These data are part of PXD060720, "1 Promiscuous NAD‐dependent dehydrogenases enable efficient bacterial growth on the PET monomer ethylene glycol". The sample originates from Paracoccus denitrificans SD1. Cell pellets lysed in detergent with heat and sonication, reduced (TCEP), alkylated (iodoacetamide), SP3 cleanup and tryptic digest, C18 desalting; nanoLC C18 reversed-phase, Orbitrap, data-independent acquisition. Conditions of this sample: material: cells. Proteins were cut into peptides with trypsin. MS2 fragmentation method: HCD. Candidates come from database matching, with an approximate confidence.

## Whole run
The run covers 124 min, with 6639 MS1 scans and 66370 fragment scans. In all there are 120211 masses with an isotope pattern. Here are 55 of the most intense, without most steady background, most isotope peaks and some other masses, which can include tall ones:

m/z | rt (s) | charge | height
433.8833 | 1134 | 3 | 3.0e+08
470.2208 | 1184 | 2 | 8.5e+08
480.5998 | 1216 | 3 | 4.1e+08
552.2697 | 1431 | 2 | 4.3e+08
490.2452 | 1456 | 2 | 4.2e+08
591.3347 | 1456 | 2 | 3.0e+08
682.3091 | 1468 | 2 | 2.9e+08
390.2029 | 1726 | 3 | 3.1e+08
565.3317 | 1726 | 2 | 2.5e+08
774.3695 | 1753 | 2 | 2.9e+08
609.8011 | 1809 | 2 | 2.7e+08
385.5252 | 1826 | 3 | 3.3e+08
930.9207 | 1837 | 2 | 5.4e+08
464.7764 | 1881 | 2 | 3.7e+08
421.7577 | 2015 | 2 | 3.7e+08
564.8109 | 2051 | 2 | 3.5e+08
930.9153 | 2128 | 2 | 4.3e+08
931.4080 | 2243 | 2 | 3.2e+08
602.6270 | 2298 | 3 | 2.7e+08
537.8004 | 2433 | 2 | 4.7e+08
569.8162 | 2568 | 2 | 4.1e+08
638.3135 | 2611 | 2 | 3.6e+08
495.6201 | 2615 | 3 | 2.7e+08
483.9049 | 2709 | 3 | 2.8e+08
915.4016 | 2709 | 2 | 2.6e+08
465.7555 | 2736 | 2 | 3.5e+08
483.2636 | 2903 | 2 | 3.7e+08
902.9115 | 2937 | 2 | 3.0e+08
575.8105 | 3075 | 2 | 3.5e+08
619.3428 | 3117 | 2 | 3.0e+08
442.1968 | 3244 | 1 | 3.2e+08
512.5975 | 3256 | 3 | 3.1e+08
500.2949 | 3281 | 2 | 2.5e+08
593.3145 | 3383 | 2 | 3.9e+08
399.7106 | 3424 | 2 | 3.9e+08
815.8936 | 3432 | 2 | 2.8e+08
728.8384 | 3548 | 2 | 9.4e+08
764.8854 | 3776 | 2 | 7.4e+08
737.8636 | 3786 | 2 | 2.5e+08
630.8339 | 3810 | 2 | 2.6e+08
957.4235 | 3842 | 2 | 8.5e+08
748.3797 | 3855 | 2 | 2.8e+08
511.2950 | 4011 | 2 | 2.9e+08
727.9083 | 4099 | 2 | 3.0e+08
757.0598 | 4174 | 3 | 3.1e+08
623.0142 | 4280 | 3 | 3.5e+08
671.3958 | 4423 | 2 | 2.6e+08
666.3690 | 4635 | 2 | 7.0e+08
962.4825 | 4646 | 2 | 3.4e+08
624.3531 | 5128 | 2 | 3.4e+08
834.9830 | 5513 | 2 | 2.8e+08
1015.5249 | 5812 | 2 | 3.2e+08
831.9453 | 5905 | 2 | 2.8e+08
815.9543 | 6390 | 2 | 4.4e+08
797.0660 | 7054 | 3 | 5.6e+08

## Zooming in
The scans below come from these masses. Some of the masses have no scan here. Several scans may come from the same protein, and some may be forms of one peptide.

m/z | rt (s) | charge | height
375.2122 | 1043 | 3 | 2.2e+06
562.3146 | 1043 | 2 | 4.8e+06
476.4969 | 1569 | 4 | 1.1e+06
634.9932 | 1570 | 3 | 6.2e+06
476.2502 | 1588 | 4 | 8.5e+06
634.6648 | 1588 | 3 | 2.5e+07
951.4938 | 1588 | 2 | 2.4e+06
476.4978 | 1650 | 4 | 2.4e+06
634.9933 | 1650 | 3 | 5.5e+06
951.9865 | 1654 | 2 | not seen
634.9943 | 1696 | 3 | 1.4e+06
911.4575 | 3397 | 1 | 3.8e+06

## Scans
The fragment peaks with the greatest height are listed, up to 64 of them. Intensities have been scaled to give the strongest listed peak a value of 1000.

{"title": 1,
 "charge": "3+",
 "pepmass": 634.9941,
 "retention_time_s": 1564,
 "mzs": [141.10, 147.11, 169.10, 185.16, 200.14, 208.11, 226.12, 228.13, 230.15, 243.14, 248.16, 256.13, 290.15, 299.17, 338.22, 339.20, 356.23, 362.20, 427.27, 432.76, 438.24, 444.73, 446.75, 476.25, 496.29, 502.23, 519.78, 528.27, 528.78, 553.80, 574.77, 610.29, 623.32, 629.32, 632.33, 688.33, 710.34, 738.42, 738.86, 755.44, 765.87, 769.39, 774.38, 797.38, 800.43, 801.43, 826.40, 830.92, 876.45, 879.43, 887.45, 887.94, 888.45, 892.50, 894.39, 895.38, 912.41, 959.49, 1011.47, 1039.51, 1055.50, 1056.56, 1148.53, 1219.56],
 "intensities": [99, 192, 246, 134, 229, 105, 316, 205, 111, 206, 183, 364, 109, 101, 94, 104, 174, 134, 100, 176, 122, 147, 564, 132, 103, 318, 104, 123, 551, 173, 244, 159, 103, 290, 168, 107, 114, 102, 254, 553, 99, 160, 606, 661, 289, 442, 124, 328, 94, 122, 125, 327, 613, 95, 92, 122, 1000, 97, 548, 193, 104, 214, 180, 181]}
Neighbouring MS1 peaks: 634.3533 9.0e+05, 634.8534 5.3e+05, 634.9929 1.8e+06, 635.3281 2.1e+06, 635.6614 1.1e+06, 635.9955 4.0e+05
Suggested sequence: KNIATGVAHVN(deam)SSFNNTK - 99%
Interpreted peaks: 147.11 y1, 200.14 internal NI-CO, 226.12 b2-NH3, 228.13 internal NI, 230.15 y2-H2O, 243.14 b2, 248.16 y2, 299.17 internal NIA, 338.22 b3-H2O, 339.20 b3-NH3, 356.23 b3, 362.20 y3, 427.27 b4, 438.24 b9-NH3^2, 446.75 b9^2, 476.25 y4, 496.29 b10^2, 553.80 b11^2, 574.77 y10^2, 610.29 y11^2, 623.32 y5, 629.32 p-NH3^3, 688.33 y13^2, 738.86 y14^2, 755.44 b8, 774.38 y15^2, 797.38 y7, 830.92 y16^2, 879.43 y17-NH3^2, 887.94 y17^2, 888.45 y17^2 13C, 892.50 b9, 894.39 y8-H2O, 895.38 y8-NH3, 912.41 y8, 1011.47 y9, 1148.53 y10, 1219.56 y11

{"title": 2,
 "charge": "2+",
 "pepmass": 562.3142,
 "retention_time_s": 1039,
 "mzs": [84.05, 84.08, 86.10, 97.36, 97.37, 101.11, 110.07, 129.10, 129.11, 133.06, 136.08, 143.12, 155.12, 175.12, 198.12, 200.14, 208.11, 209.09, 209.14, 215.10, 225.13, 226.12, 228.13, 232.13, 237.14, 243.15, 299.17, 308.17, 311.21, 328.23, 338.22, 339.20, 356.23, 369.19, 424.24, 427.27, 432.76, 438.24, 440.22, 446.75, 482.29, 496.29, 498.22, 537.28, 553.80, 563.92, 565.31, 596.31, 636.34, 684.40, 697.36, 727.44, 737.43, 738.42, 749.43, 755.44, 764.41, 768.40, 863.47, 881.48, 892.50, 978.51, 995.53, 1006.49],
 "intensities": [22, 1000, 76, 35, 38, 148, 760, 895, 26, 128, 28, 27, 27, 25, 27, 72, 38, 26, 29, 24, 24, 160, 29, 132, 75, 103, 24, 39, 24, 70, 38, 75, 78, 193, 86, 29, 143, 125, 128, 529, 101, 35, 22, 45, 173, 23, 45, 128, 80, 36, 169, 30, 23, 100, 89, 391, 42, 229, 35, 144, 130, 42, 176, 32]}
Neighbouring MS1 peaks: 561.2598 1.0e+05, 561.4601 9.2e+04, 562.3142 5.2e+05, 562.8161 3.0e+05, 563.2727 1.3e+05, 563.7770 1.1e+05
Compared with scan 1, this peptide measures about 779.35 Da lighter. Recurring here: that scan's b2, b3, b4, b8, b9, b9^2 and b10^2. Shifted by that mass: scan 1's y8 to 133.06 (y1 here), y9 to 232.13 (y2 here), y10 to 369.19 (y3 here), y11 to 440.22 (y4 here).
Suggested sequence: KNIATGVAHVN - 99%
Interpreted peaks: 84.08 imm K-NH3, 86.10 imm L/I, 101.11 a1, 110.07 imm H, 133.06 y1, 200.14 internal NI-CO, 209.14 internal HV-CO, 215.10 y2-NH3, 225.13 b2-H2O, 226.12 b2-NH3, 228.13 internal NI, 232.13 y2, 237.14 internal HV, 243.15 b2, 299.17 internal NIA, 308.17 internal VAH, 328.23 a3, 338.22 b3-H2O, 339.20 b3-NH3, 356.23 b3, 369.19 y3, 427.27 b4, 438.24 b9-NH3^2, 440.22 y4, 446.75 b9^2, 496.29 b10^2, 553.80 p-NH3^2, 596.31 y6, 684.40 b7, 697.36 y7, 727.44 a8, 737.43 b8-H2O, 738.42 b8-NH3, 755.44 b8, 768.40 y8, 863.47 y9-H2O, 881.48 y9, 892.50 b9, 978.51 y10-NH3, 995.53 y10

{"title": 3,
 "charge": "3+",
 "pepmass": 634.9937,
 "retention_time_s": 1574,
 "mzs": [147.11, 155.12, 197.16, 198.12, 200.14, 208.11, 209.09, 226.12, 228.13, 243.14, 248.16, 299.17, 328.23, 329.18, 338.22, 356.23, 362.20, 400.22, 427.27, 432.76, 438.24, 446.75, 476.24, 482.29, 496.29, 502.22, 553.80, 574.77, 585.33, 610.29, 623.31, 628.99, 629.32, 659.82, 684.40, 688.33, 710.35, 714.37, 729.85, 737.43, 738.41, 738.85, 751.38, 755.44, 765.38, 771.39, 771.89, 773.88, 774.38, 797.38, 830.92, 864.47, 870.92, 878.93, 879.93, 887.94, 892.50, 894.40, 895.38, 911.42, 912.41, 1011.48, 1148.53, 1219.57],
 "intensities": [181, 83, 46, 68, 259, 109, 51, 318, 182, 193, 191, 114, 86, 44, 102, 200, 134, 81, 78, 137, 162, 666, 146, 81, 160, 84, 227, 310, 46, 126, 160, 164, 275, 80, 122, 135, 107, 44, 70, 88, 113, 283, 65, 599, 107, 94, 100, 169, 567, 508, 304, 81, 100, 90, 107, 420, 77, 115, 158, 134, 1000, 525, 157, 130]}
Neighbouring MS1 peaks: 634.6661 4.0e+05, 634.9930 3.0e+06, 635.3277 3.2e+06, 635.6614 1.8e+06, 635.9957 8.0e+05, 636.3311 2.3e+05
Same precursor as scan 1 and at about the same time. The peaks in common include that scan's y10^2, y11, y11^2, y13^2, y14^2, y15^2, y16^2 and y17^2.
Suggested sequence: KNIATGVAHVN(deam)SSFNNTK - 99%
Interpreted peaks: 147.11 y1, 200.14 internal NI-CO, 226.12 b2-NH3, 228.13 internal NI, 243.14 b2, 248.16 y2, 299.17 internal NIA, 328.23 a3, 329.18 internal ATGV, 338.22 b3-H2O, 356.23 b3, 362.20 y3, 400.22 internal NIAT, 427.27 b4, 438.24 b9-NH3^2, 446.75 b9^2, 476.24 y4, 496.29 b10^2, 553.80 b11^2, 574.77 y10^2, 585.33 b6, 610.29 y11^2, 623.31 y5, 628.99 p-H2O^3, 629.32 p-NH3^3, 659.82 y12^2, 684.40 b7, 688.33 y13^2, 710.35 y6, 714.37 b14^2, 729.85 y14-H2O^2, 737.43 b8-H2O, 738.41 b8-NH3, 738.85 y14^2, 755.44 b8, 765.38 y15-H2O^2, 771.39 b15^2, 771.89 b15^2 13C, 774.38 y15^2, 797.38 y7, 830.92 y16^2, 878.93 b17^2, 887.94 y17^2, 892.50 b9, 894.40 y8-H2O, 895.38 y8-NH3, 912.41 y8, 1011.48 y9, 1148.53 y10, 1219.57 y11

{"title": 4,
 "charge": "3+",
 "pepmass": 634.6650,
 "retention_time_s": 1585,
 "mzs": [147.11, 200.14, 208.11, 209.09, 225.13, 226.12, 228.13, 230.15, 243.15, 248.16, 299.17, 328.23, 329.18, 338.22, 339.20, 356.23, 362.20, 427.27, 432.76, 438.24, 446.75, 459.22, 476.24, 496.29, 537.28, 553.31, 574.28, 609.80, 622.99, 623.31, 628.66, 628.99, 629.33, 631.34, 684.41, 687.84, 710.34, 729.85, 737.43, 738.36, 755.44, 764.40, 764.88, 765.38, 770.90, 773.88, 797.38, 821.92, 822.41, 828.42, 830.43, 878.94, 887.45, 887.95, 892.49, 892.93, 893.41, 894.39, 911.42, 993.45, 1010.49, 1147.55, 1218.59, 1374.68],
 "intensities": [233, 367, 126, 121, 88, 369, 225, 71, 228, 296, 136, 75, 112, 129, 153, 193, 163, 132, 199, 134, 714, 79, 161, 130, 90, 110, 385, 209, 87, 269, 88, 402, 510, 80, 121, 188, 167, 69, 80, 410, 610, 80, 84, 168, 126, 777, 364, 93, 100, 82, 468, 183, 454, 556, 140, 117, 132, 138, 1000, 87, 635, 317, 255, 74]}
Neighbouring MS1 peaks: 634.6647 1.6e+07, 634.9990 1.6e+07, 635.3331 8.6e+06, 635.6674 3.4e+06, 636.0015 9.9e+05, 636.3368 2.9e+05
Against scan 3, the neutral mass is about 0.99 Da lighter. Recurring here: scan 3's b10^2, y1, y2, y3, y4, y5, y6 and y7. Moved by the same mass, divided by the ion's charge: scan 3's b11^2 to 553.31, b15^2 to 770.90, y8 to 911.42, y9 to 1010.49, y10 to 1147.55.
Suggested sequence: KNIATGVAHVNSSFNNTK - 99%
Interpreted peaks: 147.11 y1, 200.14 internal NI-CO, 225.13 b2-H2O, 226.12 b2-NH3, 228.13 internal NI, 230.15 y2-H2O, 243.15 b2, 248.16 y2, 299.17 internal NIA, 328.23 a3, 329.18 internal ATGV, 338.22 b3-H2O, 339.20 b3-NH3, 356.23 b3, 362.20 y3, 427.27 b4, 438.24 b9-NH3^2, 446.75 b9^2, 459.22 y4-NH3, 476.24 y4, 496.29 b10^2, 553.31 b11^2, 574.28 y10^2, 609.80 y11^2, 623.31 y5, 628.66 p-H2O^3, 628.99 p-NH3^3, 629.33 p-NH3^3 13C, 631.34 b13-H2O^2, 684.41 b7, 687.84 y13^2, 710.34 y6, 729.85 y14-NH3^2, 737.43 b8-H2O, 738.36 y14^2, 755.44 b8, 764.88 y15-H2O^2, 770.90 b15^2, 773.88 y15^2, 797.38 y7, 821.92 y16-NH3^2, 830.43 y16^2, 878.94 y17-NH3^2, 887.45 y17^2, 887.95 y17^2 13C, 892.49 b9, 893.41 y8-H2O, 894.39 y8-NH3, 911.42 y8, 993.45 y9-NH3, 1010.49 y9, 1147.55 y10, 1218.59 y11, 1374.68 y13

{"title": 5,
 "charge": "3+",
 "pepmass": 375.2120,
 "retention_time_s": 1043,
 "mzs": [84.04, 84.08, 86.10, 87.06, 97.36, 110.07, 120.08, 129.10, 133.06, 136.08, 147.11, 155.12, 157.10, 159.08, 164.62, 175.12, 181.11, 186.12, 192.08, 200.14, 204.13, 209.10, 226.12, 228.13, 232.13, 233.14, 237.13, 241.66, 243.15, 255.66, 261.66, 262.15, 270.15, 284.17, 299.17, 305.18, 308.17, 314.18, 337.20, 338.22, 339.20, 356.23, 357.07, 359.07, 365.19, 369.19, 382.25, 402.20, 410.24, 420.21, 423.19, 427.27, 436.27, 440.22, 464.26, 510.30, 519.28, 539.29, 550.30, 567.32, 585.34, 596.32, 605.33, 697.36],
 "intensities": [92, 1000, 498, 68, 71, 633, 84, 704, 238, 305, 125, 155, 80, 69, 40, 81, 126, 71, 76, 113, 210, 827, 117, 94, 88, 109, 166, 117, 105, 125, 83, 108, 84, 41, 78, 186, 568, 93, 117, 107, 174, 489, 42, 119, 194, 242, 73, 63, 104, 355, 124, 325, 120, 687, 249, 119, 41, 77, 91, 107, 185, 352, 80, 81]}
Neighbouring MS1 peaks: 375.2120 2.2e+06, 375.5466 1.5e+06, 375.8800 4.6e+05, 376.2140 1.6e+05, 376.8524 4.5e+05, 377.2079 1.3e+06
The same neutral mass as scan 2, at another charge and at about the same time. Shared peaks include scan 2's b3, b4, y1, y2, y3, y4, y6 and y7.
Suggested sequence: KNIATGVAHVN - 99%
Interpreted peaks: 84.08 imm K-NH3, 86.10 imm L/I, 87.06 imm N, 110.07 imm H, 129.10 internal GV-CO, 133.06 y1, 157.10 internal GV, 159.08 internal TG, 181.11 internal AH-CO, 200.14 internal NI-CO, 209.10 internal AH, 226.12 b2-NH3, 228.13 internal NI, 232.13 y2, 237.13 internal HV, 243.15 b2, 255.66 b5-H2O^2, 270.15 y5^2, 284.17 b6-H2O^2, 299.17 internal NIA, 308.17 internal VAH, 338.22 b3-H2O, 339.20 b3-NH3, 356.23 b3, 365.19 internal GVAH, 369.19 y3, 410.24 b4-NH3, 423.19 y4-NH3, 427.27 b4, 440.22 y4, 510.30 b5-H2O, 539.29 y5, 567.32 b6-H2O, 585.34 b6, 596.32 y6, 697.36 y7

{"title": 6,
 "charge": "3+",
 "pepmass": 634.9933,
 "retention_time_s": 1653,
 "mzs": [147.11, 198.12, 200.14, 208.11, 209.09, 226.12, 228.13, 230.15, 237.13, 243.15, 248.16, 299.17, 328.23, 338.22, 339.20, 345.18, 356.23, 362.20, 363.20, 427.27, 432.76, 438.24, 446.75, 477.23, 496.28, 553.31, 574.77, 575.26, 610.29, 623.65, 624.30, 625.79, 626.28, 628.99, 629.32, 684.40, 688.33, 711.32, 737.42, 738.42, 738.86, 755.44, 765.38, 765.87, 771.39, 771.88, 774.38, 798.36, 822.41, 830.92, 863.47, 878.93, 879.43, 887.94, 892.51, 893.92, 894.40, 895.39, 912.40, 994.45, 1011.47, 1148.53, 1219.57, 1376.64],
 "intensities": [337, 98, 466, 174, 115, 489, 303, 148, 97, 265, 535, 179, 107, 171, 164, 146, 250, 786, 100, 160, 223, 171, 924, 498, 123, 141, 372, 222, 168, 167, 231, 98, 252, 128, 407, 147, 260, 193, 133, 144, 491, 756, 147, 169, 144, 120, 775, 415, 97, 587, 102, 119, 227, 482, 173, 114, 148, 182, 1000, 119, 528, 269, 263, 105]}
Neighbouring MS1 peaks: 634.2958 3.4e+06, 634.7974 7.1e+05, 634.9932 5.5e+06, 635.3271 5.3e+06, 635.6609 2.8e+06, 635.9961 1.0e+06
The same precursor as scan 3. A modification may sit on another residue here, which would move the fragments between the two sites. Shared peaks include that scan's y10^2, y11, y11^2, y13^2, y14^2, y15^2, y16^2 and y17^2.
Suggested sequence: KNIATGVAHVNSSFN(deam)NTK - 98%
Interpreted peaks: 147.11 y1, 200.14 internal NI-CO, 226.12 b2-NH3, 228.13 internal NI, 230.15 y2-H2O, 237.13 internal HV, 243.15 b2, 248.16 y2, 299.17 internal NIA, 328.23 a3, 338.22 b3-H2O, 339.20 b3-NH3, 345.18 y3-NH3, 356.23 b3, 362.20 y3, 427.27 b4, 438.24 b9-NH3^2, 446.75 b9^2, 477.23 y4, 496.28 b10^2, 553.31 b11^2, 574.77 y10^2, 610.29 y11^2, 624.30 y5, 628.99 p-H2O^3, 629.32 p-NH3^3, 684.40 b7, 688.33 y13^2, 711.32 y6, 737.42 b8-H2O, 738.42 b8-NH3, 738.86 y14^2, 755.44 b8, 765.38 y15-H2O^2, 765.87 y15-H2O^2 13C, 771.39 b15^2, 774.38 y15^2, 798.36 y7, 822.41 y16-NH3^2, 830.92 y16^2, 878.93 b17^2, 879.43 y17-NH3^2, 887.94 y17^2, 892.51 b9, 894.40 y8-H2O, 912.40 y8, 994.45 y9-NH3, 1011.47 y9, 1148.53 y10, 1219.57 y11

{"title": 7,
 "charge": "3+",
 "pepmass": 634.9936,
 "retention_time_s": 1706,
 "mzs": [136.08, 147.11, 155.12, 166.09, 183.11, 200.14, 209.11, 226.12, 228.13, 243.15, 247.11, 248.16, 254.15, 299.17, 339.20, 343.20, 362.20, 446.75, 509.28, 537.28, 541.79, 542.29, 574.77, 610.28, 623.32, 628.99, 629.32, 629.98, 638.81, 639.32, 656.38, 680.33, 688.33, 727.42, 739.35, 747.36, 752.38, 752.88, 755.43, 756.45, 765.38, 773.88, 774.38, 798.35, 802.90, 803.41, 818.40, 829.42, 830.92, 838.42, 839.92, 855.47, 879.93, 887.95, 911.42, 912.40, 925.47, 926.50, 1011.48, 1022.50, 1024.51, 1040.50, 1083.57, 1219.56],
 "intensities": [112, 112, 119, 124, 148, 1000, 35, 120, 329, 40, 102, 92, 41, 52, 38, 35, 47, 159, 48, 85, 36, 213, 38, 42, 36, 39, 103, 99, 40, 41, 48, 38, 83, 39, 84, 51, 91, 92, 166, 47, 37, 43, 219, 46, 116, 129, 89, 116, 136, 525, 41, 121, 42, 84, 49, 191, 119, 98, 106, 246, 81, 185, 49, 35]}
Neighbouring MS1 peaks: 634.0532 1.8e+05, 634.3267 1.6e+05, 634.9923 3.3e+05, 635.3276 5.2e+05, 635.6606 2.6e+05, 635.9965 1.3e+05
Same precursor as scan 3, but 2 min later. A modification may sit on another residue here, which would move the fragments between the two sites. The peaks in common include that scan's y9, y10^2, y11, y11^2, y13^2, y15^2, y16^2 and y17^2.
Suggested sequence: KNIATGVAHVNSSFN(deam)NTK - 60%; or KNIATGVAHVN(deam)SSFNNTK - 25%
Interpreted peaks for the first candidate: 147.11 y1, 226.12 b2-NH3, 228.13 internal GVA, 243.15 b2, 248.16 y2, 299.17 internal NIA, 339.20 b3-NH3, 343.20 internal IATG, 362.20 y3, 446.75 b9^2, 574.77 y10^2, 610.28 y11^2, 628.99 p-H2O^3, 629.32 p-NH3^3, 688.33 y13^2, 755.43 b8, 765.38 y15-H2O^2, 774.38 y15^2, 798.35 y7, 830.92 y16^2, 887.95 y17^2, 912.40 y8, 1011.48 y9, 1219.56 y11

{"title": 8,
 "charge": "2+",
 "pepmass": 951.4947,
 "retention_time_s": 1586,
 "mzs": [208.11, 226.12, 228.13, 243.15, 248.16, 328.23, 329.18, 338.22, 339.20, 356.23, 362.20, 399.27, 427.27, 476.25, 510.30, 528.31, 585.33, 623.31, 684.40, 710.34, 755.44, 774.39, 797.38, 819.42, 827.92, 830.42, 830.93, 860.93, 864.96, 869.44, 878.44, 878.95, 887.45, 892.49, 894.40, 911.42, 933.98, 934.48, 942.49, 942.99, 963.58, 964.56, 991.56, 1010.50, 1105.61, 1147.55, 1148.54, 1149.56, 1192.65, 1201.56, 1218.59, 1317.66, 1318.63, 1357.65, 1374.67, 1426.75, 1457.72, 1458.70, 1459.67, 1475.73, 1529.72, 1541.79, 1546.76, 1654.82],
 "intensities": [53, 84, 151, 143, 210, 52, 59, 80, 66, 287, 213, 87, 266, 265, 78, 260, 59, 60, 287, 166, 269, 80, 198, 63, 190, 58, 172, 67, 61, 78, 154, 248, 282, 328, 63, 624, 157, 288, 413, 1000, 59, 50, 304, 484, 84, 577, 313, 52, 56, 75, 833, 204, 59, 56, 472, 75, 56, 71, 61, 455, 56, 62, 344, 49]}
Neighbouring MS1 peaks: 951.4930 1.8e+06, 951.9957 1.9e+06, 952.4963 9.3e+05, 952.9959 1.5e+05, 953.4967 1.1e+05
The same neutral mass as scan 4, in a different charge state and at about the same time. Recurring here: that scan's y7, y8, y9, y10, y11, y13, y16^2 and y17^2.
Suggested sequence: KNIATGVAHVNSSFNNTK - 99%
Interpreted peaks: 226.12 b2-NH3, 228.13 internal NI, 243.15 b2, 248.16 y2, 328.23 a3, 329.18 internal ATGV, 338.22 b3-H2O, 339.20 b3-NH3, 356.23 b3, 362.20 y3, 399.27 a4, 427.27 b4, 476.25 y4, 510.30 b5-H2O, 528.31 b5, 585.33 b6, 623.31 y5, 684.40 b7, 710.34 y6, 755.44 b8, 797.38 y7, 819.42 b16-NH3^2, 827.92 b16^2, 830.42 y16^2, 869.44 b17-H2O^2, 878.44 b17^2, 878.95 y17-NH3^2, 887.45 y17^2, 892.49 b9, 894.40 y8-NH3, 911.42 y8, 942.49 p-H2O^2, 942.99 p-NH3^2, 991.56 b10, 1010.50 y9, 1105.61 b11, 1147.55 y10, 1192.65 b12, 1201.56 y11-NH3, 1218.59 y11, 1317.66 y12, 1357.65 y13-NH3, 1374.67 y13, 1426.75 b14, 1457.72 y14-H2O, 1458.70 y14-NH3, 1475.73 y14, 1529.72 y15-NH3, 1546.76 y15, 1654.82 b16

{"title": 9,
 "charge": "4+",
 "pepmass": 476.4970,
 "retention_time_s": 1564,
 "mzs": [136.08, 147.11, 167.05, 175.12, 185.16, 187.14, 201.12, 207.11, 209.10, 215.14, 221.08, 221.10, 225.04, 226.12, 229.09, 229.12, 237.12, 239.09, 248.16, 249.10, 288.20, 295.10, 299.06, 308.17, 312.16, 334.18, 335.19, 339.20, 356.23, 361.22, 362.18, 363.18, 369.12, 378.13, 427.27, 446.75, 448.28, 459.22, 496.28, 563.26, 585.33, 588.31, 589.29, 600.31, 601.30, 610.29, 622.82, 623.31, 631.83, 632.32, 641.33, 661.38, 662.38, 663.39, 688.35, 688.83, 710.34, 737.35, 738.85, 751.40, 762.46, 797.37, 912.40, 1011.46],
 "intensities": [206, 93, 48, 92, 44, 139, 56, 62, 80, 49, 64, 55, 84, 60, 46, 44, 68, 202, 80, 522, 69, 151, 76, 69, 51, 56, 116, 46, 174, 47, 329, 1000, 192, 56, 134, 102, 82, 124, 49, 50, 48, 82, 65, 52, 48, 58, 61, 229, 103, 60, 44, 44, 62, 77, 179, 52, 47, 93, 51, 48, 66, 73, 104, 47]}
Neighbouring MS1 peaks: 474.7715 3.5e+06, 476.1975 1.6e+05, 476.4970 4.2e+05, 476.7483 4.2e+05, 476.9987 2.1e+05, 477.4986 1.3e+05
Same neutral mass as scan 3, at another charge and at about the same time. Shared peaks include that scan's y2, y5, y6, y7, y8, y9, y11^2 and y14^2.
Suggested sequence: KNIATGVAHVN(deam)SSFNNTK - 99%
Interpreted peaks: 147.11 y1, 226.12 b2-NH3, 248.16 y2, 308.17 internal VAH, 312.16 y5^2, 339.20 b3-NH3, 356.23 b3, 427.27 b4, 446.75 b9^2, 459.22 y13^3, 496.28 b10^2, 585.33 b6, 588.31 b12-H2O^2, 610.29 y11^2, 623.31 y5, 631.83 b13-H2O^2, 632.32 b13-NH3^2, 710.34 y6, 738.85 y14^2, 797.37 y7, 912.40 y8, 1011.46 y9

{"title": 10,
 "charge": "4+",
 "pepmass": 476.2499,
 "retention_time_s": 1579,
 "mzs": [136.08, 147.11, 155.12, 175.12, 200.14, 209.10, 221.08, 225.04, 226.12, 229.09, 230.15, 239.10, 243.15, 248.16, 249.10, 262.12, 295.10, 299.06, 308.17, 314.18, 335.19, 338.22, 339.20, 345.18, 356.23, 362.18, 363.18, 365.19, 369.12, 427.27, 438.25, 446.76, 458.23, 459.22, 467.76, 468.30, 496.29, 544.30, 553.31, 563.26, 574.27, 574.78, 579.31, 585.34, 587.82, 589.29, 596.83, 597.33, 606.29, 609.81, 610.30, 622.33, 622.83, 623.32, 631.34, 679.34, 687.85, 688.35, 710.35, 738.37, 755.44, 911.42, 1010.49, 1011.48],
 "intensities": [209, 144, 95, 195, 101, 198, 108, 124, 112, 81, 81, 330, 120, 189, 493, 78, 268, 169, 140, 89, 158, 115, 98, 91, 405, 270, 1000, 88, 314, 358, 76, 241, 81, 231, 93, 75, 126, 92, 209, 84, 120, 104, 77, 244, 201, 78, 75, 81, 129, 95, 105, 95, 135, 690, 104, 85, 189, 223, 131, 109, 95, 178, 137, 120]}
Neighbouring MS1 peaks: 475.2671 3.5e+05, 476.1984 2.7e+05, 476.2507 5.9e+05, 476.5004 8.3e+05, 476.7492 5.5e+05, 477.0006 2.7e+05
The same neutral mass as scan 4, at another charge and at about the same time. The peaks in common include scan 4's y2, y5, y6, y8, y9, y11^2, y13^2 and y14^2.
Suggested sequence: KNIATGVAHVNSSFNNTK - 99%
Interpreted peaks: 147.11 y1, 209.10 internal AH, 226.12 b2-NH3, 229.09 internal NN, 230.15 y2-H2O, 243.15 b2, 248.16 y2, 262.12 internal FN, 308.17 internal VAH, 338.22 b3-H2O, 339.20 b3-NH3, 345.18 y3-NH3, 356.23 b3, 365.19 internal GVAH, 427.27 b4, 438.25 b9-NH3^2, 446.76 b9^2, 458.23 y4-H2O, 459.22 y4-NH3, 496.29 b10^2, 544.30 b11-H2O^2, 553.31 b11^2, 585.34 b6, 587.82 b12-H2O^2, 596.83 b12^2, 597.33 b12^2 13C, 606.29 y5-NH3, 609.81 y11^2, 623.32 y5, 631.34 b13-H2O^2, 679.34 y13-NH3^2, 687.85 y13^2, 688.35 y13^2 13C, 710.35 y6, 738.37 y14^2, 755.44 b8, 911.42 y8, 1010.49 y9

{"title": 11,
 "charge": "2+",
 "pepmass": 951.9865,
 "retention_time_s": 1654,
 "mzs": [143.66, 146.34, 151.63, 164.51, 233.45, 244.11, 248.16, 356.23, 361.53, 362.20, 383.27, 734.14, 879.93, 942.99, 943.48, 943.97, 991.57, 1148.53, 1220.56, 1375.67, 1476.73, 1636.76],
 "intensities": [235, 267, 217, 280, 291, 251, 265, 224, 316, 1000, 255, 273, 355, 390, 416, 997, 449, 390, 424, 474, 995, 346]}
The same neutral mass as scan 6, at another charge and at about the same time. Shared peaks include that scan's b3, y2, y3 and y10.
Suggested sequence: KNIATGVAHVNSSFN(deam)NTK - 80%; or KNIATGVAHVN(deam)SSFNNTK - 5%
Interpreted peaks for the first candidate: 248.16 y2, 356.23 b3, 362.20 y3, 943.48 p-NH3^2, 991.57 b10, 1148.53 y10, 1375.67 y13

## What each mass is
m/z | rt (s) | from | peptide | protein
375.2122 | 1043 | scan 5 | KNIATGVAHVN | rpsK
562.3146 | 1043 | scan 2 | KNIATGVAHVN | rpsK
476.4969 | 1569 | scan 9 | KNIATGVAHVN(deam)SSFNNTK | rpsK
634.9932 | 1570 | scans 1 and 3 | KNIATGVAHVN(deam)SSFNNTK | rpsK
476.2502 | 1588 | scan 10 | KNIATGVAHVNSSFNNTK | rpsK
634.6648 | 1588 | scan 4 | KNIATGVAHVNSSFNNTK | rpsK
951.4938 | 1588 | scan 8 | KNIATGVAHVNSSFNNTK | rpsK
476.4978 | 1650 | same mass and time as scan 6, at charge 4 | KNIATGVAHVNSSFN(deam)NTK | rpsK
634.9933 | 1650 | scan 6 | KNIATGVAHVNSSFN(deam)NTK | rpsK
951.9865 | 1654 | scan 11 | KNIATGVAHVNSSFN(deam)NTK (site uncertain) | rpsK
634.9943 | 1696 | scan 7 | KNIATGVAHVNSSFN(deam)NTK (site uncertain) | rpsK
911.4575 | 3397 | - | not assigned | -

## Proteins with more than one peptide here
- Scans 1, 2, 3, 4, 5, 6, 7, 8, 9, 10 and 11: 2 peptides of Small ribosomal subunit protein uS11 (rpsK, A1B051). These scans cover residues 14-31 of its 129 residues.